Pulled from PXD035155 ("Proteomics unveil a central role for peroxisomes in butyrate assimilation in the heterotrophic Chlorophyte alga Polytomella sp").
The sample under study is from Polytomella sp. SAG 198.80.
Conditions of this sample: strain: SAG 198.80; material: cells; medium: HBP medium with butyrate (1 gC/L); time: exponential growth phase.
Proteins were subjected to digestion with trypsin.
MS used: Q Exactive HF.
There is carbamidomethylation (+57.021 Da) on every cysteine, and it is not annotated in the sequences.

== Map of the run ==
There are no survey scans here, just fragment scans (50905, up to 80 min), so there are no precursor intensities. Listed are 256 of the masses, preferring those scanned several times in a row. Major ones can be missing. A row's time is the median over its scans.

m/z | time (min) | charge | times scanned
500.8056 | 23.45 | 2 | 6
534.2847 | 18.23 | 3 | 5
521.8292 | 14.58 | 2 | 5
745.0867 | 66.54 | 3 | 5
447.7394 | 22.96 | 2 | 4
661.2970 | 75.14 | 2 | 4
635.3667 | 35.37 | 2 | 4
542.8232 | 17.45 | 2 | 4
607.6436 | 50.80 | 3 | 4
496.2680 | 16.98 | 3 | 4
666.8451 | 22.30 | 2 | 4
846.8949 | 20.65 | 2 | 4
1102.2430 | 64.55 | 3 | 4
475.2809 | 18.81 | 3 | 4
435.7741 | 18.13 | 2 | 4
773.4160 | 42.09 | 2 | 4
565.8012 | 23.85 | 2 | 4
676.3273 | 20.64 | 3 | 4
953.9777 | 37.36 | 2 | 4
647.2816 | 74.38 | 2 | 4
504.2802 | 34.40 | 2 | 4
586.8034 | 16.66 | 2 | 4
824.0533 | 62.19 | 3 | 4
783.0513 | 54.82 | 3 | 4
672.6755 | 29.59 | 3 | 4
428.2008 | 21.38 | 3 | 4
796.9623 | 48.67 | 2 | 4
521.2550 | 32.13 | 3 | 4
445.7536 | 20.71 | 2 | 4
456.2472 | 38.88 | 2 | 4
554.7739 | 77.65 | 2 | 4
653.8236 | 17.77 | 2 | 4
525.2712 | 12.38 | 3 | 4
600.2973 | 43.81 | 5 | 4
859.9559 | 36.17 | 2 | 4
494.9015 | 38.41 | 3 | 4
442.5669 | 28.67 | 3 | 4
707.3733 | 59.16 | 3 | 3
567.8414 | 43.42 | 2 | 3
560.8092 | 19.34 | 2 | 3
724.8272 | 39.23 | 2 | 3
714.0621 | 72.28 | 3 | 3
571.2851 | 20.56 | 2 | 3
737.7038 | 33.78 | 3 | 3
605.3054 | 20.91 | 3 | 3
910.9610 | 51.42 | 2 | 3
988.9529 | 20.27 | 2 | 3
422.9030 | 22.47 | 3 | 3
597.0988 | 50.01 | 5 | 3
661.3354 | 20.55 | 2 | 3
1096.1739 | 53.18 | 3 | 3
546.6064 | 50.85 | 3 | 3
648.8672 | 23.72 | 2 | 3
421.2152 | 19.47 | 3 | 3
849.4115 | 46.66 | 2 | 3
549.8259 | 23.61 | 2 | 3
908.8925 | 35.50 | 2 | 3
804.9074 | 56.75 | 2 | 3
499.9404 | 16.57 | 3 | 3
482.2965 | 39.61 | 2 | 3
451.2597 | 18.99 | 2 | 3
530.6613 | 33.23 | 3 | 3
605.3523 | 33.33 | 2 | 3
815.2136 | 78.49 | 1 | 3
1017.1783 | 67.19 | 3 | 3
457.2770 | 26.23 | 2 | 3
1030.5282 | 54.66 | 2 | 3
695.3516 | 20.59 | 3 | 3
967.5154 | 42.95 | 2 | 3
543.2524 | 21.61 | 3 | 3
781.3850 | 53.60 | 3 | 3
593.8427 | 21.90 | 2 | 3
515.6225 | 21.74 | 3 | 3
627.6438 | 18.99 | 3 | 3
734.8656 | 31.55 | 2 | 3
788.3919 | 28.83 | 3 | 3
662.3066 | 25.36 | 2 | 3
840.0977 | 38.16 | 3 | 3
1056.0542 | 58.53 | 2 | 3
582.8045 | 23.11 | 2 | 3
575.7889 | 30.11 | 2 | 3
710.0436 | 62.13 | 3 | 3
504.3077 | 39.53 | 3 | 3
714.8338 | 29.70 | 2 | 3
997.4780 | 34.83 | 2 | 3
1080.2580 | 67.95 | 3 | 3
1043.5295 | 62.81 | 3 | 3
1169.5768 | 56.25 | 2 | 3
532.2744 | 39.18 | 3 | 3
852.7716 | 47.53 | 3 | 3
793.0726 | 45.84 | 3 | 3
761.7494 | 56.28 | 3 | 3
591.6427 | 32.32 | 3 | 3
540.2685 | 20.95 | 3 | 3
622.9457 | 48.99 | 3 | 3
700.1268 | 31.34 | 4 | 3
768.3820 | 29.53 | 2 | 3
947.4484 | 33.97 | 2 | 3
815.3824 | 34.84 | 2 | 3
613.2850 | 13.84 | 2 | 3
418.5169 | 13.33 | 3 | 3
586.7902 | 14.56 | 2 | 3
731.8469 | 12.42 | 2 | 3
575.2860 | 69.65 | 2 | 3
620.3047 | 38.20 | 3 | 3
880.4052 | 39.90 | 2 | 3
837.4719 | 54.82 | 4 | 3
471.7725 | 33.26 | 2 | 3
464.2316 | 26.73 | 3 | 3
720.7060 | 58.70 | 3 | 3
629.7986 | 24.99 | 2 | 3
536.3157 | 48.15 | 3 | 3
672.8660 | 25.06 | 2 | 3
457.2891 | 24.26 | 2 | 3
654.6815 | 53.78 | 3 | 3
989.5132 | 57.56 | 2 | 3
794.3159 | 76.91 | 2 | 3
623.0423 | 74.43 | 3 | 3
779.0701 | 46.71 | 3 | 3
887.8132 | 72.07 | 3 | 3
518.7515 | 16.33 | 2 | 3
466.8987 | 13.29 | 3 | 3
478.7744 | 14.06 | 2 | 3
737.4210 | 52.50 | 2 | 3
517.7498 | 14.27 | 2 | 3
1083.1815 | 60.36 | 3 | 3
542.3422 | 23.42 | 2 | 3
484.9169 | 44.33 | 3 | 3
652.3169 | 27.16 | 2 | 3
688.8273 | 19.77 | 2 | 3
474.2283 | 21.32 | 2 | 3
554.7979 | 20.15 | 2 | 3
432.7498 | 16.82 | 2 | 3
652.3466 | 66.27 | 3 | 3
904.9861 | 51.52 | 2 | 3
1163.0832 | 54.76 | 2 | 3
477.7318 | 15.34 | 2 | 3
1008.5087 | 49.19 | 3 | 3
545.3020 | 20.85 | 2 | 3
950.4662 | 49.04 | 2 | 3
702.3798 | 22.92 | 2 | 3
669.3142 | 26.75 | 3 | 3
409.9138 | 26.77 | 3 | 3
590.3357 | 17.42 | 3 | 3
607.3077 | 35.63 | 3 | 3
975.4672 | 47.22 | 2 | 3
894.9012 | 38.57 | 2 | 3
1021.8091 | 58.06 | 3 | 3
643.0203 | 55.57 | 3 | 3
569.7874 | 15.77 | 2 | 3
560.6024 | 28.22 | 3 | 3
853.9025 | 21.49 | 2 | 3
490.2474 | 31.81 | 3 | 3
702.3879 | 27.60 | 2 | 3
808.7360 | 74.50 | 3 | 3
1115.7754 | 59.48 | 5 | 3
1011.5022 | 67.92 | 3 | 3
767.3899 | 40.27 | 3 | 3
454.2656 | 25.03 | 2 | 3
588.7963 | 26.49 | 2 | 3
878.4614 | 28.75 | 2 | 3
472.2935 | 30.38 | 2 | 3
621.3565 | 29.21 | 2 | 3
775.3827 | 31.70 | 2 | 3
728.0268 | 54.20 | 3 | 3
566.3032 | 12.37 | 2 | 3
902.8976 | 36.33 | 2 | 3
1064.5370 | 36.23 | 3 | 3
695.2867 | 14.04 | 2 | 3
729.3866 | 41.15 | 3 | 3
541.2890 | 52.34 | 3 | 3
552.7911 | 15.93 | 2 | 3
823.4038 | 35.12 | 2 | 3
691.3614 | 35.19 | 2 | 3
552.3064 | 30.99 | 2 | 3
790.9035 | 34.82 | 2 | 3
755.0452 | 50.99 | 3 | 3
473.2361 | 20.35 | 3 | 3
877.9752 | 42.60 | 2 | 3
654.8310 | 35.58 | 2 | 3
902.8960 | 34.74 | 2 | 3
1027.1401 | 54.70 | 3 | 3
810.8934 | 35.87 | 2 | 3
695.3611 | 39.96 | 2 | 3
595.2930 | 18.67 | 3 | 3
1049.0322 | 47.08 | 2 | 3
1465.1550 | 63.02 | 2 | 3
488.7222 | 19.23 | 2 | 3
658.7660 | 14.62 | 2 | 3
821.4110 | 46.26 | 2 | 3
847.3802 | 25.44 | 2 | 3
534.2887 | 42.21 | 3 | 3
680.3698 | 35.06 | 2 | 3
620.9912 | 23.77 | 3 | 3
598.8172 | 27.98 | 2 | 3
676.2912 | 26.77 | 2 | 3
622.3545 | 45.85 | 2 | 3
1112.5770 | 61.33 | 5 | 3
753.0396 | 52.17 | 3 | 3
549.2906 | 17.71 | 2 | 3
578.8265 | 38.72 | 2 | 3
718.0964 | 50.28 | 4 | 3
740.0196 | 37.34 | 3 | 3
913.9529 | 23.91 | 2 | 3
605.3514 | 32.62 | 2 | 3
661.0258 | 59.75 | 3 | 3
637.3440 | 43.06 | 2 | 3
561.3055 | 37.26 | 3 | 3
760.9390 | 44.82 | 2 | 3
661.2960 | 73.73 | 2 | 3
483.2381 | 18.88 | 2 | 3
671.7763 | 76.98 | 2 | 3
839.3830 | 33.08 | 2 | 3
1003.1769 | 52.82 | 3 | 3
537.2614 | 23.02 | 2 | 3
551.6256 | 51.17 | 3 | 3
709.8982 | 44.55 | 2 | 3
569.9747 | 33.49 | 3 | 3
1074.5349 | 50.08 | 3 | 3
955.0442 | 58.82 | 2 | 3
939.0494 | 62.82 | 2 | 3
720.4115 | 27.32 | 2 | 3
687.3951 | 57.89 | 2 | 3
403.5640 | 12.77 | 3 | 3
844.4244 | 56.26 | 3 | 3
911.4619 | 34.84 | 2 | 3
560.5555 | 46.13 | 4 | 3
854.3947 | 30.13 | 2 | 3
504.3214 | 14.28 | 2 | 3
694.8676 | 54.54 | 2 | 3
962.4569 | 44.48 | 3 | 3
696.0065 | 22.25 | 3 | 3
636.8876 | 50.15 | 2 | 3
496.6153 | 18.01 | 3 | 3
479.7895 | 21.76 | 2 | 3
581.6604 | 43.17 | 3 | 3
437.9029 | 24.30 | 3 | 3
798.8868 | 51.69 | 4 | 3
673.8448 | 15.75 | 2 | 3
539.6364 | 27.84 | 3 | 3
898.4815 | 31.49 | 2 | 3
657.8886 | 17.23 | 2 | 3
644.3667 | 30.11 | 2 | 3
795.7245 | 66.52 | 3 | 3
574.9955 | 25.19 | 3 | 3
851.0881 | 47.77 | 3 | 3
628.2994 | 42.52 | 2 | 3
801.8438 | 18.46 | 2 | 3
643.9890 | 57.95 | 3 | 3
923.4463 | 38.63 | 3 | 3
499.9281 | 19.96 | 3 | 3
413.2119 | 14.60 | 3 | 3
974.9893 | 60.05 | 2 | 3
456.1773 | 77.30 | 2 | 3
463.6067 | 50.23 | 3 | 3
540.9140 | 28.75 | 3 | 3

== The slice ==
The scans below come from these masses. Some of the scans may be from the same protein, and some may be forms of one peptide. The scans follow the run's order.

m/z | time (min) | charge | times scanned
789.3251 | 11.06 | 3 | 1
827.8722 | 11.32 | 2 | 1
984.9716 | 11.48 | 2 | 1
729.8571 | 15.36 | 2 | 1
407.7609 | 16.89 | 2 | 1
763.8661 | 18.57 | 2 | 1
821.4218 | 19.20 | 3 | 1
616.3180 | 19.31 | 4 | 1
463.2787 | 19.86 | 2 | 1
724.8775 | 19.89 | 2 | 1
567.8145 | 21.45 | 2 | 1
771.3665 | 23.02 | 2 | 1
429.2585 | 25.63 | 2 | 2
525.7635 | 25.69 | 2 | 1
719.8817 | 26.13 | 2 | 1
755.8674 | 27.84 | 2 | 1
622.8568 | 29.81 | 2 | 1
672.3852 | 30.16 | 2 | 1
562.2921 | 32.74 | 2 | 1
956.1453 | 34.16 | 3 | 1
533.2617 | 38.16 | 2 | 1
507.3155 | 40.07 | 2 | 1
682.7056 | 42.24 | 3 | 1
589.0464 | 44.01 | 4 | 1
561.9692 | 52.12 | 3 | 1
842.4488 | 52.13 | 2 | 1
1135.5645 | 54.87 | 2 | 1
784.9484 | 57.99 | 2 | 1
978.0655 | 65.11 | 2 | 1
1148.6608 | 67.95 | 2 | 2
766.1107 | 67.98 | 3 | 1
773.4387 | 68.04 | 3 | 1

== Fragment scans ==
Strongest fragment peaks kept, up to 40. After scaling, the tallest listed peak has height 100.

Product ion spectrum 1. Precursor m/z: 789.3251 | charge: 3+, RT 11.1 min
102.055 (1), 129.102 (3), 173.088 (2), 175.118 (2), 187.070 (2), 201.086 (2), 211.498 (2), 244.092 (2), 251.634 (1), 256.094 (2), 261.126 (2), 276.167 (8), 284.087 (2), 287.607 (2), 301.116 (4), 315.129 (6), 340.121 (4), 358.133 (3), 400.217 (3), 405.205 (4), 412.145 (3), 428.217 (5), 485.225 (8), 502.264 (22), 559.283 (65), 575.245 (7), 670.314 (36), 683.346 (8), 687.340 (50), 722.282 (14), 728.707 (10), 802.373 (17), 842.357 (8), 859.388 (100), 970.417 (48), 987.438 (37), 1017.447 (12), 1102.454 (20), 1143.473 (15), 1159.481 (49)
Matched peaks: 102.055 (immonium E), 175.118 (y1), 187.070 (internal-GE), 201.086 (b2), 244.092 (internal-EN), 251.634 (y4^2+), 261.126 (internal-LM(+15.99)), 276.167 (y2), 315.129 (b3), 358.133 (internal-GDQG), 400.217 (a4), 405.205 (y3), 428.217 (b4), 485.225 (y9-18^2+), 502.264 (y4), 559.283 (y5), 575.245 (b5), 670.314 (y6-17), 687.340 (y6), 722.282 (b6), 802.373 (y7), 842.357 (y8-17), 859.388 (y8), 970.417 (y9-17), 987.438 (y9), 1102.454 (y10), 1143.473 (b12-64), 1159.481 (y11)
Sequence: AENLM(+15.99)M(+15.99)QGGGGEGDQGDQGPETR
Confidence in the match: secure
Alternatives: none in contention

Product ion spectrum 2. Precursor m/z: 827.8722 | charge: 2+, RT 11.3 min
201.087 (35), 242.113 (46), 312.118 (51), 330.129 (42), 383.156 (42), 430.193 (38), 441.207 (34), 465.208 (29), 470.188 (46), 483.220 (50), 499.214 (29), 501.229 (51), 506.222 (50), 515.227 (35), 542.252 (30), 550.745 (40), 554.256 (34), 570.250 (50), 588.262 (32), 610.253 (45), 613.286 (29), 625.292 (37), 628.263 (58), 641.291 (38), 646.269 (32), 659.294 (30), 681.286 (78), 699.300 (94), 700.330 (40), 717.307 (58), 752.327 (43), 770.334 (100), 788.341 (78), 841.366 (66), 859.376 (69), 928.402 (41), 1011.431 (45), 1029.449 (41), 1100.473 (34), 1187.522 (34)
Matched peaks: 201.087 (b2), 312.118 (b3-18), 330.129 (b3), 383.156 (b4-18), 470.188 (b5-18), 628.263 (b7-18), 646.269 (b7), 699.300 (b8-18), 717.307 (b8), 770.334 (b9-18), 788.341 (b9), 841.366 (b10-18), 859.376 (b10), 928.402 (b11-18), 1029.449 (b12-18), 1100.473 (b13-18), 1187.522 (b14-18)
Sequence: EAEASGTAAASTASTASTA
Confidence in the match: probable
Alternatives: none in contention

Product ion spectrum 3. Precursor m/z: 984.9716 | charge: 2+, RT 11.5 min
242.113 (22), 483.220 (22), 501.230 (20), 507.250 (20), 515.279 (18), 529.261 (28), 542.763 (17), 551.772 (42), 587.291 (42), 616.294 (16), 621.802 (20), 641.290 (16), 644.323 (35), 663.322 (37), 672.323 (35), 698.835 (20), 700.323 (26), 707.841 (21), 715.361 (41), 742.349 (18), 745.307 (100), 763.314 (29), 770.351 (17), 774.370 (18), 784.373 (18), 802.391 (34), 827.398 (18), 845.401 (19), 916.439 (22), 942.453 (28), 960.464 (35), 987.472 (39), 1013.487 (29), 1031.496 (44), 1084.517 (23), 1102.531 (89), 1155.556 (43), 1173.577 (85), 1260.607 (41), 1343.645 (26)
Compared with scan 2, this peptide measures about 314.20 Da heavier. Shifted by that mass: that scan's b2 to 515.279 (b5 here), b3 to 644.323 (b6 here), b7 to 960.464 (b10 here), b8 to 1031.496 (b11 here), b9 to 1102.531 (b12 here).
Matched peaks: 507.250 (b11-18^2+), 515.279 (b5), 542.763 (b12-18^2+), 551.772 (b12^2+), 587.291 (b13^2+), 621.802 (b14-18^2+), 644.323 (b6), 672.323 (b15-18^2+), 707.841 (b16-18^2+), 715.361 (b7), 784.373 (b8-18), 802.391 (b8), 942.453 (b10-18), 960.464 (b10), 1013.487 (b11-18), 1031.496 (b11), 1084.517 (b12-18), 1102.531 (b12), 1155.556 (b13-18), 1173.577 (b13), 1260.607 (b14), 1343.645 (b15-18)
Sequence: SVKEAEASGTAAASTASTASTA
Confidence in the match: probable
Alternatives: none in contention

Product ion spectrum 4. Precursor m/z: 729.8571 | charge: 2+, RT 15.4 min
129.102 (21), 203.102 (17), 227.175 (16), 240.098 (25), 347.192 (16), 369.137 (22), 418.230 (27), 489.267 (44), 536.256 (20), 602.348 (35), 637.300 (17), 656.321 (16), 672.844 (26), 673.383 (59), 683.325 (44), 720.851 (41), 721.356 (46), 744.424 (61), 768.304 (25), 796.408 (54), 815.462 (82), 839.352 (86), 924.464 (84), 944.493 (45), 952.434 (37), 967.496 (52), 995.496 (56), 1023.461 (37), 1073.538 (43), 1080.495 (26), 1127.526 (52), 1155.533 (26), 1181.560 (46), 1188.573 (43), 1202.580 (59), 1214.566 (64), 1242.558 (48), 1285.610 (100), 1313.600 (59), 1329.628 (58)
Matched peaks: 129.102 (y1-18), 240.098 (b2-17), 347.192 (y3), 369.137 (b3-17), 418.230 (y4), 489.267 (y5), 602.348 (y6), 673.383 (y7), 720.851 (prec-18^2+), 721.356 (prec-17^2+), 744.424 (y8), 768.304 (b7-18), 815.462 (y9), 839.352 (b8-18), 944.493 (y10), 952.434 (b9-18), 1023.461 (b10-18), 1073.538 (y11), 1202.580 (y12), 1313.600 (y13-17)
Sequence: QQEEEAAAIAAAEK
Confidence in the match: secure
Alternatives: none in contention

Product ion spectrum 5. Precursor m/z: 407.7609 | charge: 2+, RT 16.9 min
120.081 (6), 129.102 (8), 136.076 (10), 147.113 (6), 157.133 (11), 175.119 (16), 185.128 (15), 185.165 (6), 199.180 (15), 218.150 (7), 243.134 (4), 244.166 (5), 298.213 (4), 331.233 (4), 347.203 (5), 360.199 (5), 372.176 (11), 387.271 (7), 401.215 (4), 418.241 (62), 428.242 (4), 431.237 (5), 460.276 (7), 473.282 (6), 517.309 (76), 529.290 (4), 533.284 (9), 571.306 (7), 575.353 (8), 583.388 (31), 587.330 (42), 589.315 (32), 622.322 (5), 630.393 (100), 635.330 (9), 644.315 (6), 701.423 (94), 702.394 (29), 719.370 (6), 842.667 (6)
Matched peaks: 157.133 (a2), 175.119 (y1), 185.128 (b2), 298.213 (b3), 347.203 (y3), 401.215 (y4-17), 418.241 (y4), 517.309 (y5), 630.393 (y6), 701.423 (y7)
Sequence: LALVAATR
Confidence in the match: secure
Alternatives: none in contention

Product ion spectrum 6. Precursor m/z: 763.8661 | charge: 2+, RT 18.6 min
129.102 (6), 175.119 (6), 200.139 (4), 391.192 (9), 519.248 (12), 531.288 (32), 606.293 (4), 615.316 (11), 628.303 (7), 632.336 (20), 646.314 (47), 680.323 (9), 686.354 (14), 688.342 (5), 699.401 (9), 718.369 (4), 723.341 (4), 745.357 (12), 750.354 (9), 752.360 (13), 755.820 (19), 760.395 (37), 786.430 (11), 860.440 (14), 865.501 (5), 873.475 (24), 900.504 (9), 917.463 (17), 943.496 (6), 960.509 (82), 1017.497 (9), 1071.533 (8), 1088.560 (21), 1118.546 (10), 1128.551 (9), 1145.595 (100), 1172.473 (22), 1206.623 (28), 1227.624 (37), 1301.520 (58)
Matched peaks: 175.119 (y1), 391.192 (y3), 519.248 (y4), 615.316 (y5-17), 632.336 (y5), 760.395 (y6), 873.475 (y7), 943.496 (y8-17), 960.509 (y8), 1071.533 (y9-17), 1088.560 (y9), 1128.551 (y10-17), 1145.595 (y10)
Sequence: SFM(+15.99)GQSLQLQSER
Confidence in the match: secure
Alternatives: none in contention

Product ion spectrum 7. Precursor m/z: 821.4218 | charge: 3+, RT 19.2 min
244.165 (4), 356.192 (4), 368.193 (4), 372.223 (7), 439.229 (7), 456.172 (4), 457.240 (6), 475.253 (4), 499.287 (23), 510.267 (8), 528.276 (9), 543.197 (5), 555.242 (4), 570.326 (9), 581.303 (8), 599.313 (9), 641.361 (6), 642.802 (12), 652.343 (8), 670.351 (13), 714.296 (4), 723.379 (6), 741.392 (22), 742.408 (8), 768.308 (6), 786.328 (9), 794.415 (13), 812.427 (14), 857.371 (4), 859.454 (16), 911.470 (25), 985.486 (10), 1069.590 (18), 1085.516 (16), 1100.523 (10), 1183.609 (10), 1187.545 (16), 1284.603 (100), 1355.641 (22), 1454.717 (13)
Matched peaks: 244.165 (y2), 368.193 (b5-18), 439.229 (b6-18), 457.240 (b6), 499.287 (y5), 510.267 (b7-18), 528.276 (b7), 570.326 (y6), 581.303 (b8-18), 599.313 (b8), 641.361 (y7), 642.802 (y13^2+), 652.343 (b9-18), 670.351 (b9), 723.379 (b10-18), 741.392 (b10), 742.408 (y8), 794.415 (b11-18), 812.427 (b11), 985.486 (y10), 1100.523 (y11), 1187.545 (y12), 1284.603 (y13), 1355.641 (y14), 1454.717 (y15)
Sequence: AAAATAAAAAAPVVAPSDNETAAPSAPK
Confidence in the match: secure
Alternatives: none in contention

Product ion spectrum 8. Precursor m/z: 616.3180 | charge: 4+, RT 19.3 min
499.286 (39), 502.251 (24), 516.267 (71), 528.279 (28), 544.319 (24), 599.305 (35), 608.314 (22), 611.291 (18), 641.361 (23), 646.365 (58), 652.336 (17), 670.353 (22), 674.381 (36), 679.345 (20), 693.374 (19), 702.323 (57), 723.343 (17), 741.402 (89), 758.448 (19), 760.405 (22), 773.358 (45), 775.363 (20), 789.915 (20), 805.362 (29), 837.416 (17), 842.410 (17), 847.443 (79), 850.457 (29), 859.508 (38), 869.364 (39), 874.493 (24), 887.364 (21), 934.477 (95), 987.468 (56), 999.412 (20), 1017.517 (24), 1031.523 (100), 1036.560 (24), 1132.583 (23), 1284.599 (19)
The same neutral mass as scan 7, at another charge and at about the same time. The peaks in common include scan 7's b7, b8, b9, b10, y5, y7 and y13.
Matched peaks: 499.286 (y5), 528.279 (b7), 599.305 (b8), 641.361 (y7), 652.336 (b9-18), 670.353 (b9), 741.402 (b10), 1284.599 (y13)
Sequence: AAAATAAAAAAPVVAPSDNETAAPSAPK
Confidence in the match: probable
Alternatives: none in contention

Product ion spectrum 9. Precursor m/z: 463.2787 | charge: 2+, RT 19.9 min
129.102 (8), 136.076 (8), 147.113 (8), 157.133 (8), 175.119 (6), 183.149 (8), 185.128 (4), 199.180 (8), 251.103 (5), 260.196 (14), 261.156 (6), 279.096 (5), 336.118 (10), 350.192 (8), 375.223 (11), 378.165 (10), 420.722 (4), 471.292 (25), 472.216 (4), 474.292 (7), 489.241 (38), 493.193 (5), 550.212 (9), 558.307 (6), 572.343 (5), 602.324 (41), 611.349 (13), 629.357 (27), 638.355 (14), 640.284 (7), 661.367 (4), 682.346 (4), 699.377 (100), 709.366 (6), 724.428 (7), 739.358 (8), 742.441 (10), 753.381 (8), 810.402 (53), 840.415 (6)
Matched peaks: 175.119 (y1), 199.180 (a2), 350.192 (y6^2+), 472.216 (y4-17), 489.241 (y4), 602.324 (y5), 682.346 (y6-17), 699.377 (y6)
Sequence: LLPLQADR
Confidence in the match: favoured
Alternatives: none in contention

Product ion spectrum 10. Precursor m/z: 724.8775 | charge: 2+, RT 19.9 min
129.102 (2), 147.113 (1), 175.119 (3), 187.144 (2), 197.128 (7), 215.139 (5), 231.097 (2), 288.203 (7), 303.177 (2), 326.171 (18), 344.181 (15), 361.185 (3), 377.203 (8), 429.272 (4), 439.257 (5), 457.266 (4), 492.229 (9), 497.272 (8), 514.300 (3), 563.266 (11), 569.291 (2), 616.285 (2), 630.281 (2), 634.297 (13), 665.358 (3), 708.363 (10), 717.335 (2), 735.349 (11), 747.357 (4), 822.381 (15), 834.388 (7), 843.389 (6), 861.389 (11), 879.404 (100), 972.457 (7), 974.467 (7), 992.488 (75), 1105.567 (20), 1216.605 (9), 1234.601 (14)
Matched peaks: 129.102 (y1-18), 147.113 (y1), 187.144 (a2), 197.128 (b2-18), 215.139 (b2), 231.097 (internal-TE), 326.171 (b3-18), 344.181 (b3), 377.203 (y3), 429.272 (a4), 439.257 (b4-18), 457.266 (b4), 492.229 (y4), 563.266 (y5), 634.297 (y6), 717.335 (y7-18), 735.349 (y7), 822.381 (y8), 861.389 (y9-18), 879.404 (y9), 992.488 (y10), 1105.567 (y11), 1216.605 (y12-18)
Sequence: LTEILGSTAADTEK
Confidence in the match: secure
Alternatives: none in contention

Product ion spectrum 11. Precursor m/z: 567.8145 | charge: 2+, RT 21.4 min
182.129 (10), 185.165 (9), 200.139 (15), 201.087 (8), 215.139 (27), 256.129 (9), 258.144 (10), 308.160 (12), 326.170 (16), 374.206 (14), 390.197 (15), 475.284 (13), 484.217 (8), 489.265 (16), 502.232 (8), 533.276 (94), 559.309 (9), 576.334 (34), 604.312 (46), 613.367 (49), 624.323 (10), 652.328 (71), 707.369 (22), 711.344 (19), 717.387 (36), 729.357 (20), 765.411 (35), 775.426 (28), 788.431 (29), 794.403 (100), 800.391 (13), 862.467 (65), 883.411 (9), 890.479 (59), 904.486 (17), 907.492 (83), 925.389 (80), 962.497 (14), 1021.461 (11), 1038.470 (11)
Matched peaks: 200.139 (a2), 258.144 (y2-17), 475.284 (y4), 559.309 (prec-17^2+), 576.334 (y5), 707.369 (y6), 729.357 (b7-18), 794.403 (y7), 890.479 (y8-17), 907.492 (y8)
Sequence: QVLSMTSLQK
Confidence in the match: secure
Alternatives: none in contention

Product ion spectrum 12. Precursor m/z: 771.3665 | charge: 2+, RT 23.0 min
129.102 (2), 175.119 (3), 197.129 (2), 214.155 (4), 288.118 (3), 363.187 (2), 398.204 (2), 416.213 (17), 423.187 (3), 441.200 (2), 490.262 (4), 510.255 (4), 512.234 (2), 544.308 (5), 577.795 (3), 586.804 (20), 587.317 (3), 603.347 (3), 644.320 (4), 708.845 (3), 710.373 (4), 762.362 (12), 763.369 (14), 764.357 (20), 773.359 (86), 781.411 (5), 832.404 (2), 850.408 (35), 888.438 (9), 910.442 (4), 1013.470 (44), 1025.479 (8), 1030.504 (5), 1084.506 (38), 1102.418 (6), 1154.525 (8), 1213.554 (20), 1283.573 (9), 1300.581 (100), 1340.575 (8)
Matched peaks: 175.119 (y1), 214.155 (a2), 288.118 (internal-SEA), 441.200 (b4-17), 490.262 (y4), 512.234 (b5-17), 603.347 (y5), 762.362 (prec-18^2+), 763.369 (y6), 832.404 (y7-18), 850.408 (y7), 1013.470 (y8), 1084.506 (y9), 1213.554 (y10), 1300.581 (y11)
Sequence: QLSEAYSCLSVER
Confidence in the match: secure
Alternatives: none in contention

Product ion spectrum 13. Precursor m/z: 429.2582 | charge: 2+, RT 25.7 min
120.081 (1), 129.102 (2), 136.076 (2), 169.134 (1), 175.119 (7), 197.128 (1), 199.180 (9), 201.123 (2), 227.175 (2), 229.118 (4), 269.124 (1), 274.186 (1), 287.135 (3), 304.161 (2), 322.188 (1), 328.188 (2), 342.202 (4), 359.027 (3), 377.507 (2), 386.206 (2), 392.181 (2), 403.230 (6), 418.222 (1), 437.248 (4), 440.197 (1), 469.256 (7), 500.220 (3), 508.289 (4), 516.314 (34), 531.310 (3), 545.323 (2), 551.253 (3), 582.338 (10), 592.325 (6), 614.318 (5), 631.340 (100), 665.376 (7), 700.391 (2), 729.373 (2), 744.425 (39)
Matched peaks: 175.119 (y1), 199.180 (a2), 201.123 (internal-LD-28), 227.175 (b2), 229.118 (internal-LD), 287.135 (y2-17), 304.161 (y2), 328.188 (internal-DLV), 342.202 (b3), 386.206 (y3-17), 403.230 (y3), 516.314 (y4), 614.318 (y5-17), 631.340 (y5), 744.425 (y6)
Sequence: LLDLVER
Confidence in the match: secure
Alternatives: none in contention

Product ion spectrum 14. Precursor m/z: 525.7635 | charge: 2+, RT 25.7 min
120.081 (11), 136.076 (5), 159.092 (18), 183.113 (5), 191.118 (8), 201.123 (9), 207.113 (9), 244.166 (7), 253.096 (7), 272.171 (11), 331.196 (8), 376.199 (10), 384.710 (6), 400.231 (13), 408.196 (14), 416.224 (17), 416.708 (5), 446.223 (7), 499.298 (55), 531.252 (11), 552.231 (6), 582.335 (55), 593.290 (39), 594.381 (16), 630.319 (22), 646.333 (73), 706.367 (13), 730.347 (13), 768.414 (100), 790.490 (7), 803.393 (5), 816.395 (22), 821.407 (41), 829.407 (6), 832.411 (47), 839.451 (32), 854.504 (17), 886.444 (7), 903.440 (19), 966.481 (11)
Matched peaks: 120.081 (immonium F), 201.123 (a2), 244.166 (y2), 331.196 (y3), 446.223 (y4), 593.290 (y5), 706.367 (y6), 803.393 (y7-18), 821.407 (y7), 903.440 (y8-17)
Sequence: EVDLFDSPK as its M+1 isotope
Confidence in the match: secure
Alternatives: none in contention

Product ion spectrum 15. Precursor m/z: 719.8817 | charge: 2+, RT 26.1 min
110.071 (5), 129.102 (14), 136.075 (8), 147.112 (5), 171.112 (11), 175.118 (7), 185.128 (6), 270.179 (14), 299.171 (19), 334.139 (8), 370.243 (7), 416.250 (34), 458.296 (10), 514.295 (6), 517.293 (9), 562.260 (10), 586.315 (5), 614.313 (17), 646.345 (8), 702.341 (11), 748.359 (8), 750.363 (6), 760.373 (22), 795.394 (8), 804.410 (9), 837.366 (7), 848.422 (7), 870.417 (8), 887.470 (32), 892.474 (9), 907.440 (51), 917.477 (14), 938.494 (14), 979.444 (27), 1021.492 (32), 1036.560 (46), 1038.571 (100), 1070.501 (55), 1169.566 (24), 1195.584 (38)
Matched peaks: 129.102 (y1-18), 136.075 (immonium Y), 147.112 (y1), 171.112 (b2), 270.179 (b3), 416.250 (y4), 514.295 (b5-18), 517.293 (y5), 646.345 (y6), 760.373 (y7), 907.440 (y8), 1070.501 (y9), 1169.566 (y10)
Sequence: VAVVYFNETPTAK
Confidence in the match: secure
Alternatives: none in contention

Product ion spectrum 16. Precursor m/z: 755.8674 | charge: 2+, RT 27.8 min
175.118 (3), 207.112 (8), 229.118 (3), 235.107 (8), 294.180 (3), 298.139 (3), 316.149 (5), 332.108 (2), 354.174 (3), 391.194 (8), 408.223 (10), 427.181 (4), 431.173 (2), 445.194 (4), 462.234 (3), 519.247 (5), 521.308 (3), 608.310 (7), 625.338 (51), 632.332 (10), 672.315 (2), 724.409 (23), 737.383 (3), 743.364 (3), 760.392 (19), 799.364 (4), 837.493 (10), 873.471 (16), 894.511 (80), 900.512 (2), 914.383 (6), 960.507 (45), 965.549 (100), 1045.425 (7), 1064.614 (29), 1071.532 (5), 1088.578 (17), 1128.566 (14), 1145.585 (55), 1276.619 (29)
Against scan 6, this peptide measures about 16.00 Da lighter. The peaks in common include scan 6's y1, y3, y4, y5, y6, y7, y8 and y10.
Matched peaks: 175.118 (y1), 207.112 (a2), 235.107 (b2), 391.194 (y3), 519.247 (y4), 632.332 (y5), 743.364 (y6-17), 760.392 (y6), 873.471 (y7), 960.507 (y8), 1071.532 (y9-17), 1128.566 (y10-17), 1145.585 (y10), 1276.619 (y11)
Sequence: SFMGQSLQLQSER
Confidence in the match: secure
Alternatives: none in contention

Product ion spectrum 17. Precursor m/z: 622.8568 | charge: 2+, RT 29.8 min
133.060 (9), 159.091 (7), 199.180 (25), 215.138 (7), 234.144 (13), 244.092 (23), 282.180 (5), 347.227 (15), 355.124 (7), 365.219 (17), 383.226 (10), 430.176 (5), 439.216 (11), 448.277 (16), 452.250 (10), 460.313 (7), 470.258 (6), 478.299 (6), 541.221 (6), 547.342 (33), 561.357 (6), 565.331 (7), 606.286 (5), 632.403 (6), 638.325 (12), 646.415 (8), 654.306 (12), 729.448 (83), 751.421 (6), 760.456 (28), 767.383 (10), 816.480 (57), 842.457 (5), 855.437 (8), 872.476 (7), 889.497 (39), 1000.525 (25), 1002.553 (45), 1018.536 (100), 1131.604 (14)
Matched peaks: 199.180 (a2), 234.144 (y2), 244.092 (internal-EN), 347.227 (y3), 460.313 (y4), 547.342 (y5), 646.415 (y6), 760.456 (y7), 767.383 (b7-18), 872.476 (y8-17), 889.497 (y8), 1000.525 (y9-18), 1018.536 (y9)
Sequence: LLEENVSLLSK
Confidence in the match: secure
Alternatives: none in contention

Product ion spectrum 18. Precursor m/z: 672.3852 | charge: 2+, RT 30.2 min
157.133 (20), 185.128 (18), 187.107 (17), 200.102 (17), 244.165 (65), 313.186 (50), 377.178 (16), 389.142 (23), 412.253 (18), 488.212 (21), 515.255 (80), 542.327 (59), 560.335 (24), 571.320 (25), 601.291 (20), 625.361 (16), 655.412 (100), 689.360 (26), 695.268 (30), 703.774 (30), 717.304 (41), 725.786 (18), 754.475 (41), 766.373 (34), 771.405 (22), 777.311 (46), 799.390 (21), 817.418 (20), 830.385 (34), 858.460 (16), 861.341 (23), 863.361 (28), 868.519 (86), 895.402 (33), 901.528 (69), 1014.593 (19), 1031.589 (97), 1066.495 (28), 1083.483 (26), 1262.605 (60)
Matched peaks: 157.133 (a2), 185.128 (b2), 244.165 (y2), 313.186 (b3), 377.178 (internal-YNV), 412.253 (internal-VLAQ), 542.327 (y5), 655.412 (y6), 689.360 (b6), 754.475 (y7), 868.519 (y8), 1031.589 (y9)
Sequence: IAQYNVLAQVPK
Confidence in the match: secure
Alternatives: none in contention

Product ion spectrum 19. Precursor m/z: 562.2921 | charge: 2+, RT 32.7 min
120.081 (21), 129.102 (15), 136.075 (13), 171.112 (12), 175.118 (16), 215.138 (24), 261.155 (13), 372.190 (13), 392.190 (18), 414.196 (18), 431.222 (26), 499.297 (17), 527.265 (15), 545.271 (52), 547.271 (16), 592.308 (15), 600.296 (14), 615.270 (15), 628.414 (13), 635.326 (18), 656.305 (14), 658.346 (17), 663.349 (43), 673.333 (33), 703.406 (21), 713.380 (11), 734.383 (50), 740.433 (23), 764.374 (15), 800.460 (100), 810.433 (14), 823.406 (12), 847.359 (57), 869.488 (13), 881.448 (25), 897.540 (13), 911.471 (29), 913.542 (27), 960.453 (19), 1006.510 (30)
Matched peaks: 120.081 (immonium F), 129.102 (y1-18), 215.138 (a2), 261.155 (y2), 372.190 (b3-18), 392.190 (y3), 592.308 (y5), 663.349 (y6), 734.383 (y7), 881.448 (y8), 960.453 (b9-17)
Sequence: ELFAASIMNK
Confidence in the match: secure
Alternatives: none in contention

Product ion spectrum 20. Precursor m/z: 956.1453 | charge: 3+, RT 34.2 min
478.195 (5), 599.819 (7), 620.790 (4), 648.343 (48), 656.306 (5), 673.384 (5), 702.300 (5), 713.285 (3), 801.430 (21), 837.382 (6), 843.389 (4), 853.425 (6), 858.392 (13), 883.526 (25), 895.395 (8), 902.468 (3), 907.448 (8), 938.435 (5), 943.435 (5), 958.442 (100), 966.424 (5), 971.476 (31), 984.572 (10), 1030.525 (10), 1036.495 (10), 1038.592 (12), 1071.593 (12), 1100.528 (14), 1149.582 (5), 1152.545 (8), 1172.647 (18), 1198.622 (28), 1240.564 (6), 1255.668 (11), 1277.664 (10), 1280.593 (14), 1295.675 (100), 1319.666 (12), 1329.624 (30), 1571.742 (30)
Matched peaks: 599.819 (y12^2+), 620.790 (b13-18^2+), 648.343 (y13^2+), 656.306 (b14-18^2+), 702.300 (b7), 801.430 (y7), 858.392 (b9), 902.468 (y8), 971.476 (b10), 1030.525 (y10), 1100.528 (b11), 1198.622 (y12), 1240.564 (b13-18), 1277.664 (y13-18), 1295.675 (y13), 1329.624 (b14), 1571.742 (b16)
Sequence: KGEQSGDVGIEGTAIEPPAAGTPSLDELK
Confidence in the match: probable
Alternatives: none in contention

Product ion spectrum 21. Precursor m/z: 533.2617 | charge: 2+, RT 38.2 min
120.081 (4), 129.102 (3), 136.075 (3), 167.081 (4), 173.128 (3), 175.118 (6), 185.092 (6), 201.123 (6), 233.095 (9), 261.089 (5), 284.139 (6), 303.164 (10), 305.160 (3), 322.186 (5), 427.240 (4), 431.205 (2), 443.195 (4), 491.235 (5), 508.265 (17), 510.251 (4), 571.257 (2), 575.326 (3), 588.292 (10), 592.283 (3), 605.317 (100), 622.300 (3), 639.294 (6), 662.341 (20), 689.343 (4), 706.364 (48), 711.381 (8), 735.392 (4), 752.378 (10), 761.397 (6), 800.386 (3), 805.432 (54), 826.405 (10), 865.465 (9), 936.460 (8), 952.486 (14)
Matched peaks: 120.081 (immonium F), 173.128 (internal-VT-28), 175.118 (y1), 201.123 (internal-VT), 233.095 (a2), 261.089 (b2), 284.139 (internal-PW), 303.164 (y4^2+), 305.160 (y2-17), 322.186 (y2), 431.205 (internal-PWF), 443.195 (b4-18), 491.235 (y3-17), 508.265 (y3), 588.292 (y4-17), 605.317 (y4), 689.343 (y5-17), 706.364 (y5), 805.432 (y6)
Sequence: EMVTPWFR
Confidence in the match: secure
Alternatives: none in contention

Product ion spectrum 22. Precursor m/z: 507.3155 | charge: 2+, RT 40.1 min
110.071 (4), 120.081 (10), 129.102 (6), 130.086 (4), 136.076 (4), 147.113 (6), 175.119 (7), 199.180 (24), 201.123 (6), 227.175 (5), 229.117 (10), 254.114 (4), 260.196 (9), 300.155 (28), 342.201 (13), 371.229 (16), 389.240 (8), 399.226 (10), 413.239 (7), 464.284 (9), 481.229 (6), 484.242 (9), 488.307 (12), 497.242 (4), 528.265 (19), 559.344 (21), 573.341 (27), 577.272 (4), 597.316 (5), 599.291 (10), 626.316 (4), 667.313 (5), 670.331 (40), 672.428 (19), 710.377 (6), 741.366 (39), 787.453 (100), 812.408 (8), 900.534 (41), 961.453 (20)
Matched peaks: 129.102 (y1-18), 130.086 (y1-17), 147.113 (y1), 199.180 (a2), 201.123 (internal-LD-28), 227.175 (b2), 229.117 (internal-LD), 260.196 (y2), 300.155 (internal-DLA), 342.201 (b3), 371.229 (y3-18), 389.240 (y3), 399.226 (internal-DLAV), 413.239 (internal-LDLA), 488.307 (y4), 559.344 (y5), 672.428 (y6), 787.453 (y7), 900.534 (y8)
Sequence: LLDLAVELK
Confidence in the match: secure
Alternatives: none in contention

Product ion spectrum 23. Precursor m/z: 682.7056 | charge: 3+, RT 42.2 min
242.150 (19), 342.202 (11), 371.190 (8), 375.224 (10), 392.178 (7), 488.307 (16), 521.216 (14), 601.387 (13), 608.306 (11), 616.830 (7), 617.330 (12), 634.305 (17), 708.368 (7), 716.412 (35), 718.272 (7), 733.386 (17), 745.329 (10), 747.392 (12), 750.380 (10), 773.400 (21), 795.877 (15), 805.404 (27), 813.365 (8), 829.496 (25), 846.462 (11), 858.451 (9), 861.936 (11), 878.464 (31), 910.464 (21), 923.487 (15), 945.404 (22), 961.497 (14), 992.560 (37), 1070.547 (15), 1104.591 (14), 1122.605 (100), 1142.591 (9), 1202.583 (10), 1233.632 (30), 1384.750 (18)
Matched peaks: 608.306 (y5), 750.380 (y7), 773.400 (y14-64^2+), 805.404 (y14^2+), 861.936 (y15^2+), 910.464 (y16^2+)
Sequence: LLPLQADRELFAASIM(+15.99)NK
Confidence in the match: probable
Alternatives: none in contention
Looks chimeric with: LQEYIDILVEK (2+, m/z 681.88): 242.150 (b2), 371.190 (b3), 375.224 (y3), 488.307 (y4), 601.387 (y5), 829.496 (y7), 992.560 (y8)

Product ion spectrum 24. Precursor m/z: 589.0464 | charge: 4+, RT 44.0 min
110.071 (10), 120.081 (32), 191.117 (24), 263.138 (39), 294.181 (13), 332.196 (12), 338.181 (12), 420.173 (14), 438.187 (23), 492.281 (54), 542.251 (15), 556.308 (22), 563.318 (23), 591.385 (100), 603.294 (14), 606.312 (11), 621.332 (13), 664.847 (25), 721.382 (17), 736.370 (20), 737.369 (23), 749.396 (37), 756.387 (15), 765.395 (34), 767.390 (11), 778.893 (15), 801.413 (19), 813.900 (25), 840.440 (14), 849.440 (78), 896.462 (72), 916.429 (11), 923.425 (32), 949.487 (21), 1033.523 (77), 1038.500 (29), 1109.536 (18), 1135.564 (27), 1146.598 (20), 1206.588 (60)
Matched peaks: 110.071 (immonium H), 120.081 (immonium F), 191.117 (a2), 294.181 (y2), 438.187 (internal-WNH), 492.281 (y4), 542.251 (internal-HFWA), 563.318 (y5), 749.396 (y6), 756.387 (y13-18^2+), 765.395 (y13^2+), 840.440 (y15-18^2+), 849.440 (y15^2+), 896.462 (y7), 1033.523 (y8), 1146.598 (y9)
Sequence: AFWNHPAGPQTIHFWAPTFK
Confidence in the match: secure
Alternatives: none in contention

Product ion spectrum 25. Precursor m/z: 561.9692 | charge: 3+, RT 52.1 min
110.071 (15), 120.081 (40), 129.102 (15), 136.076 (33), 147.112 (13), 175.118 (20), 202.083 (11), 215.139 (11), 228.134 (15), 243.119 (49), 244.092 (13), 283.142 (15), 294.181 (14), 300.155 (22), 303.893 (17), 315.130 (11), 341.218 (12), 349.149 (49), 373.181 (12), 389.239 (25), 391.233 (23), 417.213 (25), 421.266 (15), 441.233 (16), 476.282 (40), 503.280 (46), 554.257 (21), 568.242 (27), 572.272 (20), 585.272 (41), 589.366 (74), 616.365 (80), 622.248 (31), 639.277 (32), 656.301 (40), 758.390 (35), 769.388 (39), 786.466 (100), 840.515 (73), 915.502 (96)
Matched peaks: 129.102 (y1-18), 147.112 (y1), 228.134 (internal-LN), 244.092 (internal-NE), 300.155 (internal-LEG), 315.130 (internal-NEA), 341.218 (internal-LLN), 389.239 (y3), 503.280 (y4), 568.242 (b6-17), 585.272 (b6), 616.365 (y5), 639.277 (b7-17), 656.301 (b7), 769.388 (b8), 786.466 (y7), 915.502 (y8)
Sequence: AGNVNEALEGLLNLEK
Confidence in the match: secure
Alternatives: none in contention

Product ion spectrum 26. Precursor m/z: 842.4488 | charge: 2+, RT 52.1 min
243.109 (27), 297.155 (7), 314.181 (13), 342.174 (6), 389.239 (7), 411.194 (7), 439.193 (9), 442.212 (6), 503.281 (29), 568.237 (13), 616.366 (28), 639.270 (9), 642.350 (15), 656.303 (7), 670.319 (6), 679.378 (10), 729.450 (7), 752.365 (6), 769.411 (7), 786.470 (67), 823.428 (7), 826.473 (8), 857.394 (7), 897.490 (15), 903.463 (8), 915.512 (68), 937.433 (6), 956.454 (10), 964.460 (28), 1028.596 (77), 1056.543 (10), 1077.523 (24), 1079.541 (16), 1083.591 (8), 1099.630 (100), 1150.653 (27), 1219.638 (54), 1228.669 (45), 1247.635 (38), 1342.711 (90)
Same neutral mass as scan 25, at another charge and at about the same time. Recurring here: that scan's b7, y3, y4, y5, y7 and y8.
Matched peaks: 243.109 (b3), 314.181 (a4), 342.174 (b4), 389.239 (y3), 439.193 (b5-17), 503.281 (y4), 568.237 (b6-17), 616.366 (y5), 639.270 (b7-17), 656.303 (b7), 729.450 (y6), 769.411 (y14-18^2+), 786.470 (y7), 915.512 (y8), 937.433 (b10-18), 1028.596 (y9), 1099.630 (y10), 1228.669 (y11), 1342.711 (y12)
Sequence: AGNVNEALEGLLNLEK
Confidence in the match: secure
Alternatives: none in contention

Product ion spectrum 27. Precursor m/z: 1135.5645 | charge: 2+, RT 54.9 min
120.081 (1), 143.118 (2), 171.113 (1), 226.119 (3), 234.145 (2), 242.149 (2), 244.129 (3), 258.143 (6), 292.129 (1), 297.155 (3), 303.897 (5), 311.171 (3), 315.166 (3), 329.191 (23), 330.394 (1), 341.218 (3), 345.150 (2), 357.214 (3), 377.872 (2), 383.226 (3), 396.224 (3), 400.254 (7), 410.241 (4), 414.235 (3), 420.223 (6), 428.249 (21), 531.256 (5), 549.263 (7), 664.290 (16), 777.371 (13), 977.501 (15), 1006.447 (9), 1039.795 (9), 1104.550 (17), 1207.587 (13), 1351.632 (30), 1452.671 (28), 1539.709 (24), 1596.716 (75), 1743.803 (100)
Matched peaks: 120.081 (immonium F), 143.118 (internal-GI-28), 171.113 (internal-GI), 226.119 (b3-18), 234.145 (y2), 242.149 (internal-GIA), 244.129 (b3), 258.143 (internal-SGI), 292.129 (internal-FGS), 341.218 (internal-GIAV), 357.214 (b4), 400.254 (a5), 410.241 (b5-18), 420.223 (y3), 428.249 (b5), 531.256 (y4-18), 549.263 (y4), 664.290 (y5), 777.371 (y6), 977.501 (y8), 1207.587 (y10), 1351.632 (y12), 1452.671 (y13), 1539.709 (y14), 1596.716 (y15), 1743.803 (y16)
Sequence: VSGIAVFGSTGSTESLLDEWSK
Confidence in the match: secure
Alternatives: none in contention

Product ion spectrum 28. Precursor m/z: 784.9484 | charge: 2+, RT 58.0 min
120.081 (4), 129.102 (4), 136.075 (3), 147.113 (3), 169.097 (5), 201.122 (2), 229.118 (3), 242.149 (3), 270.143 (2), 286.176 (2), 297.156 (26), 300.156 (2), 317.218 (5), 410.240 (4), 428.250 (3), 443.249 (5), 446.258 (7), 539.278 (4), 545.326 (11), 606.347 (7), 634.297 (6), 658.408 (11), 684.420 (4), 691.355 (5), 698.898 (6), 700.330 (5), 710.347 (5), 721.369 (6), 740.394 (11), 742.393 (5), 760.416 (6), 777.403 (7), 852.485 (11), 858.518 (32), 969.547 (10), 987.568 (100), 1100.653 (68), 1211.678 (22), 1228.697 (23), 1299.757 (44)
Matched peaks: 129.102 (y1-18), 147.113 (y1), 169.097 (internal-PA), 201.122 (internal-SL), 229.118 (internal-VE), 242.149 (a3), 270.143 (b3), 297.156 (internal-PAQ), 300.156 (internal-VEA), 317.218 (y3), 410.240 (internal-PAQI), 428.250 (y4-18), 443.249 (internal-IESL), 446.258 (y4), 539.278 (internal-PAQIE), 545.326 (y5), 606.347 (y11-17^2+), 658.408 (y6), 698.898 (y13^2+), 858.518 (y8), 969.547 (y9-18), 987.568 (y9), 1100.653 (y10), 1211.678 (y11-17), 1228.697 (y11), 1299.757 (y12)
Sequence: ATPAQIESLIVEAVK
Confidence in the match: secure
Alternatives: none in contention

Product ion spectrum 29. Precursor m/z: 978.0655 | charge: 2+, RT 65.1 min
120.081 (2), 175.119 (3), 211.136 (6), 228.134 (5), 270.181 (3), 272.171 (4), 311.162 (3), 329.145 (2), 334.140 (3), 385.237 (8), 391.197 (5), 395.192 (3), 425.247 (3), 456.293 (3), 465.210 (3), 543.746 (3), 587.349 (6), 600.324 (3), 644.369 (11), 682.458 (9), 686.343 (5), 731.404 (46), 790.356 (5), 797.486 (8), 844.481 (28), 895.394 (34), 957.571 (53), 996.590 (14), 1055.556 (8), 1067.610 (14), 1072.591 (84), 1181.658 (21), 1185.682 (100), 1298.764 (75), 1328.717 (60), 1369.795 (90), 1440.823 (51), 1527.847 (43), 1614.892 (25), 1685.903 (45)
Matched peaks: 175.119 (y1), 270.181 (b3), 587.349 (y5), 644.369 (y6), 731.404 (y7), 844.481 (y8), 957.571 (y9), 1055.556 (y10-17), 1072.591 (y10), 1185.682 (y11), 1298.764 (y12), 1369.795 (y13), 1440.823 (y14), 1527.847 (y15), 1614.892 (y16)
Sequence: GLVASSAALLDLISGGEIIR
Confidence in the match: secure
Alternatives: none in contention

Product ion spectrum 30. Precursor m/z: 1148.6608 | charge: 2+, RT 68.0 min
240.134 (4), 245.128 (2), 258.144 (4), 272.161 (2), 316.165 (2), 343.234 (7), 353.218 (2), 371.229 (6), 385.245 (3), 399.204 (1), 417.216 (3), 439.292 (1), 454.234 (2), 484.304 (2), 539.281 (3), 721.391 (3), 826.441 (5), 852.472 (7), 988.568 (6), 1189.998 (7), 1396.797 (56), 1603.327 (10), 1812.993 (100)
Matched peaks: 240.134 (b3-18), 245.128 (internal-PF), 258.144 (b3), 272.161 (internal-SAI), 316.165 (internal-PFA), 343.234 (a4), 353.218 (b4-18), 371.229 (b4), 385.245 (internal-SAII), 484.304 (b5), 539.281 (internal-PAQIE), 1396.797 (y13), 1812.993 (y17)
Sequence: VSAIIPFATPAQIESLIVEAVK
Confidence in the match: uncertain
Alternatives: none in contention

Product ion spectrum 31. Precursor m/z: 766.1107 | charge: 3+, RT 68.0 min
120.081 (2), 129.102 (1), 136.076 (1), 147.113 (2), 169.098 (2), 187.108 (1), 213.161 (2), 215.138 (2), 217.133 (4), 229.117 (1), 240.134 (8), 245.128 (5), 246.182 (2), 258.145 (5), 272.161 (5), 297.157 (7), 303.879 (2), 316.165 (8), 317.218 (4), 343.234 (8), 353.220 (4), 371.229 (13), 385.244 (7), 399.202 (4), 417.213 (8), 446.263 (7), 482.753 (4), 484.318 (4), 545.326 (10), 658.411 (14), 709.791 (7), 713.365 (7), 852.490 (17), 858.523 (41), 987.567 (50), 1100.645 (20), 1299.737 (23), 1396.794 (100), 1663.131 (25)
Compared with scan 28, this peptide measures about 727.43 Da heavier. Recurring here: that scan's y3, y4, y5, y6, y8, y9, y10 and y12.
Matched peaks: 120.081 (immonium F), 129.102 (y1-18), 147.113 (y1), 169.098 (b2-18), 187.108 (b2), 213.161 (internal-IV), 217.133 (internal-PF-28), 229.117 (internal-VE), 240.134 (b3-18), 245.128 (internal-PF), 246.182 (y2), 258.145 (b3), 272.161 (internal-SAI), 297.157 (internal-PAQ), 316.165 (internal-PFA), 317.218 (y3), 343.234 (a4), 353.220 (b4-18), 371.229 (b4), 385.244 (internal-SAII), 417.213 (internal-PFAT), 446.263 (y4), 484.318 (b5), 545.326 (y5), 658.411 (y6), 858.523 (y8), 987.567 (y9), 1100.645 (y10), 1299.737 (y12), 1396.794 (y13)
Sequence: VSAIIPFATPAQIESLIVEAVK
Confidence in the match: secure
Alternatives: none in contention

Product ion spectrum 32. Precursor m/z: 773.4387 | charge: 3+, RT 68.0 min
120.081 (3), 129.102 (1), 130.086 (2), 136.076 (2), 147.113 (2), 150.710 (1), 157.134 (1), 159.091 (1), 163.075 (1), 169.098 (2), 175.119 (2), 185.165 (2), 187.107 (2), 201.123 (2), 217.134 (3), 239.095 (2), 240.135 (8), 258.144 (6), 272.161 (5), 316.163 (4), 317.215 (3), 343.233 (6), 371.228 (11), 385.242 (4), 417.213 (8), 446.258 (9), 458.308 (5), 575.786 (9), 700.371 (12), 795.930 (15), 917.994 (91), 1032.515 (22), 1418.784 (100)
Matched peaks: 120.081 (immonium F), 129.102 (y1-18), 130.086 (y1-17), 147.113 (y1), 169.098 (b2-18), 187.107 (b2), 201.123 (internal-SL), 240.135 (b3-18), 258.144 (b3), 272.161 (internal-SAI), 316.163 (internal-PFA), 317.215 (y3), 343.233 (a4), 371.228 (b4), 385.242 (internal-SAII), 417.213 (internal-PFAT), 446.258 (y4), 795.930 (y15^2+), 917.994 (y17^2+), 1418.784 (y13)
Sequence: VSAIIPFATPAQIESLIVEAVK plus a sodium ion in place of a proton (+21.982 Da), site not determined
Confidence in the match: uncertain
Alternatives: none in contention

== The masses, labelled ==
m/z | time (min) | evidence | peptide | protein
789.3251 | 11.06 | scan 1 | AENLM(+15.99)M(+15.99)QGGGGEGDQGDQGPETR | PCI domain-containing protein (A0A7S0UQS6)
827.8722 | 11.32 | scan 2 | EAEASGTAAASTASTASTA | Mitochondrial pyruvate carrier (A0A7S0UT15)
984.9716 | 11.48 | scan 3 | SVKEAEASGTAAASTASTASTA | Mitochondrial pyruvate carrier (A0A7S0UT15)
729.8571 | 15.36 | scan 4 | QQEEEAAAIAAAEK | PCI domain-containing protein (A0A7S0YIT4)
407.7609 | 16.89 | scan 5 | LALVAATR | PCI domain-containing protein (A0A7S0UQS6)
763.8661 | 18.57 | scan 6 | SFM(+15.99)GQSLQLQSER | PCI domain-containing protein (A0A7S0YIT4)
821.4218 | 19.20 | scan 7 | AAAATAAAAAAPVVAPSDNETAAPSAPK | PCI domain-containing protein (A0A7S0YIT4)
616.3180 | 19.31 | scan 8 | AAAATAAAAAAPVVAPSDNETAAPSAPK | PCI domain-containing protein (A0A7S0YIT4)
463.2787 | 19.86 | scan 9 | LLPLQADR (uncertain) | PCI domain-containing protein (A0A7S0YIT4), if the peptide is right
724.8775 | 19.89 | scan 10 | LTEILGSTAADTEK | PCI domain-containing protein (A0A7S0UQS6)
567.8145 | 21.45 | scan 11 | QVLSMTSLQK | PCI domain-containing protein (A0A7S0YIT4)
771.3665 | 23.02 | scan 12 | QLSEAYSCLSVER | PCI domain-containing protein (A0A7S0YIT4)
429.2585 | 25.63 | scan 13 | LLDLVER | PCI domain-containing protein (A0A7S0UQS6)
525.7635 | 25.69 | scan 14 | EVDLFDSPK as its M+1 isotope | PCI domain-containing protein (A0A7S0UQS6)
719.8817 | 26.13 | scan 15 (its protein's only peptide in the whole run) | VAVVYFNETPTAK | mRNA export factor (A0A7S0YJK6) (rests on one peptide)
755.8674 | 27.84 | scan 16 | SFMGQSLQLQSER | PCI domain-containing protein (A0A7S0YIT4)
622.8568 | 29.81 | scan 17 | LLEENVSLLSK | PCI domain-containing protein (A0A7S0UQS6)
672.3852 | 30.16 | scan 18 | IAQYNVLAQVPK | PCI domain-containing protein (A0A7S0YIT4)
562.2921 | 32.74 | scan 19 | ELFAASIMNK | PCI domain-containing protein (A0A7S0YIT4)
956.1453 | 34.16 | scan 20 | KGEQSGDVGIEGTAIEPPAAGTPSLDELK | PCI domain-containing protein (A0A7S0UQS6)
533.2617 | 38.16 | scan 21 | EMVTPWFR | PCI domain-containing protein (A0A7S0YIT4)
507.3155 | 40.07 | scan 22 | LLDLAVELK | PCI domain-containing protein (A0A7S0YIT4)
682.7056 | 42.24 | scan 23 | LLPLQADRELFAASIM(+15.99)NK | PCI domain-containing protein (A0A7S0YIT4)
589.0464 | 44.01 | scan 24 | AFWNHPAGPQTIHFWAPTFK | Mitochondrial pyruvate carrier (A0A7S0UT15)
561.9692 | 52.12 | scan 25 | AGNVNEALEGLLNLEK | PCI domain-containing protein (A0A7S0UQS6)
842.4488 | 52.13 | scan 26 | AGNVNEALEGLLNLEK | PCI domain-containing protein (A0A7S0UQS6)
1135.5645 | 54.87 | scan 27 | VSGIAVFGSTGSTESLLDEWSK | PCI domain-containing protein (A0A7S0UQS6)
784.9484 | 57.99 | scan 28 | ATPAQIESLIVEAVK | PCI domain-containing protein (A0A7S0YIT4)
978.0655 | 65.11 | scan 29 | GLVASSAALLDLISGGEIIR | PCI domain-containing protein (A0A7S0UQS6)
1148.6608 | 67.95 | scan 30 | VSAIIPFATPAQIESLIVEAVK (uncertain) | PCI domain-containing protein (A0A7S0YIT4), if the peptide is right
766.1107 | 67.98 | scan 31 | VSAIIPFATPAQIESLIVEAVK | PCI domain-containing protein (A0A7S0YIT4)
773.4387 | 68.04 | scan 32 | VSAIIPFATPAQIESLIVEAVK, carrying a sodium ion in place of a proton (+21.982 Da) at an undetermined site (only a guess) | PCI domain-containing protein (A0A7S0YIT4), if the peptide is right

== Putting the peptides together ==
- Scans 1, 5, 10, 13, 14, 17, 20, 25, 26, 27 and 29: 10 peptides of PCI domain-containing protein (PPAR00522_LOCUS5619, A0A7S0UQS6, Polytomella parva). These scans cover residues 46-61, 91-101, 227-255, 323-353, 357-376, 391-399, 428-441, 459-480 and 485-491 of its 509 residues.
- Scans 2, 3 and 24: 3 peptides of Mitochondrial pyruvate carrier (PPAR00522_LOCUS7145, A0A7S0UT15, Polytomella parva). These scans cover residues 10-29 and 100-121 of its 121 residues.
- Scans 4, 6, 7, 8, 11, 12, 16, 18, 19, 21, 22, 23, 28 and 31: 12 peptides of PCI domain-containing protein (PPAR00522_LOCUS13665, A0A7S0YIT4, Polytomella parva). These scans cover residues 61-69, 152-159, 360-372, 394-403, 405-416, 482-516, 781-798 and 881-922 of its 993 residues. Scans 9, 30 and 32 may belong here too.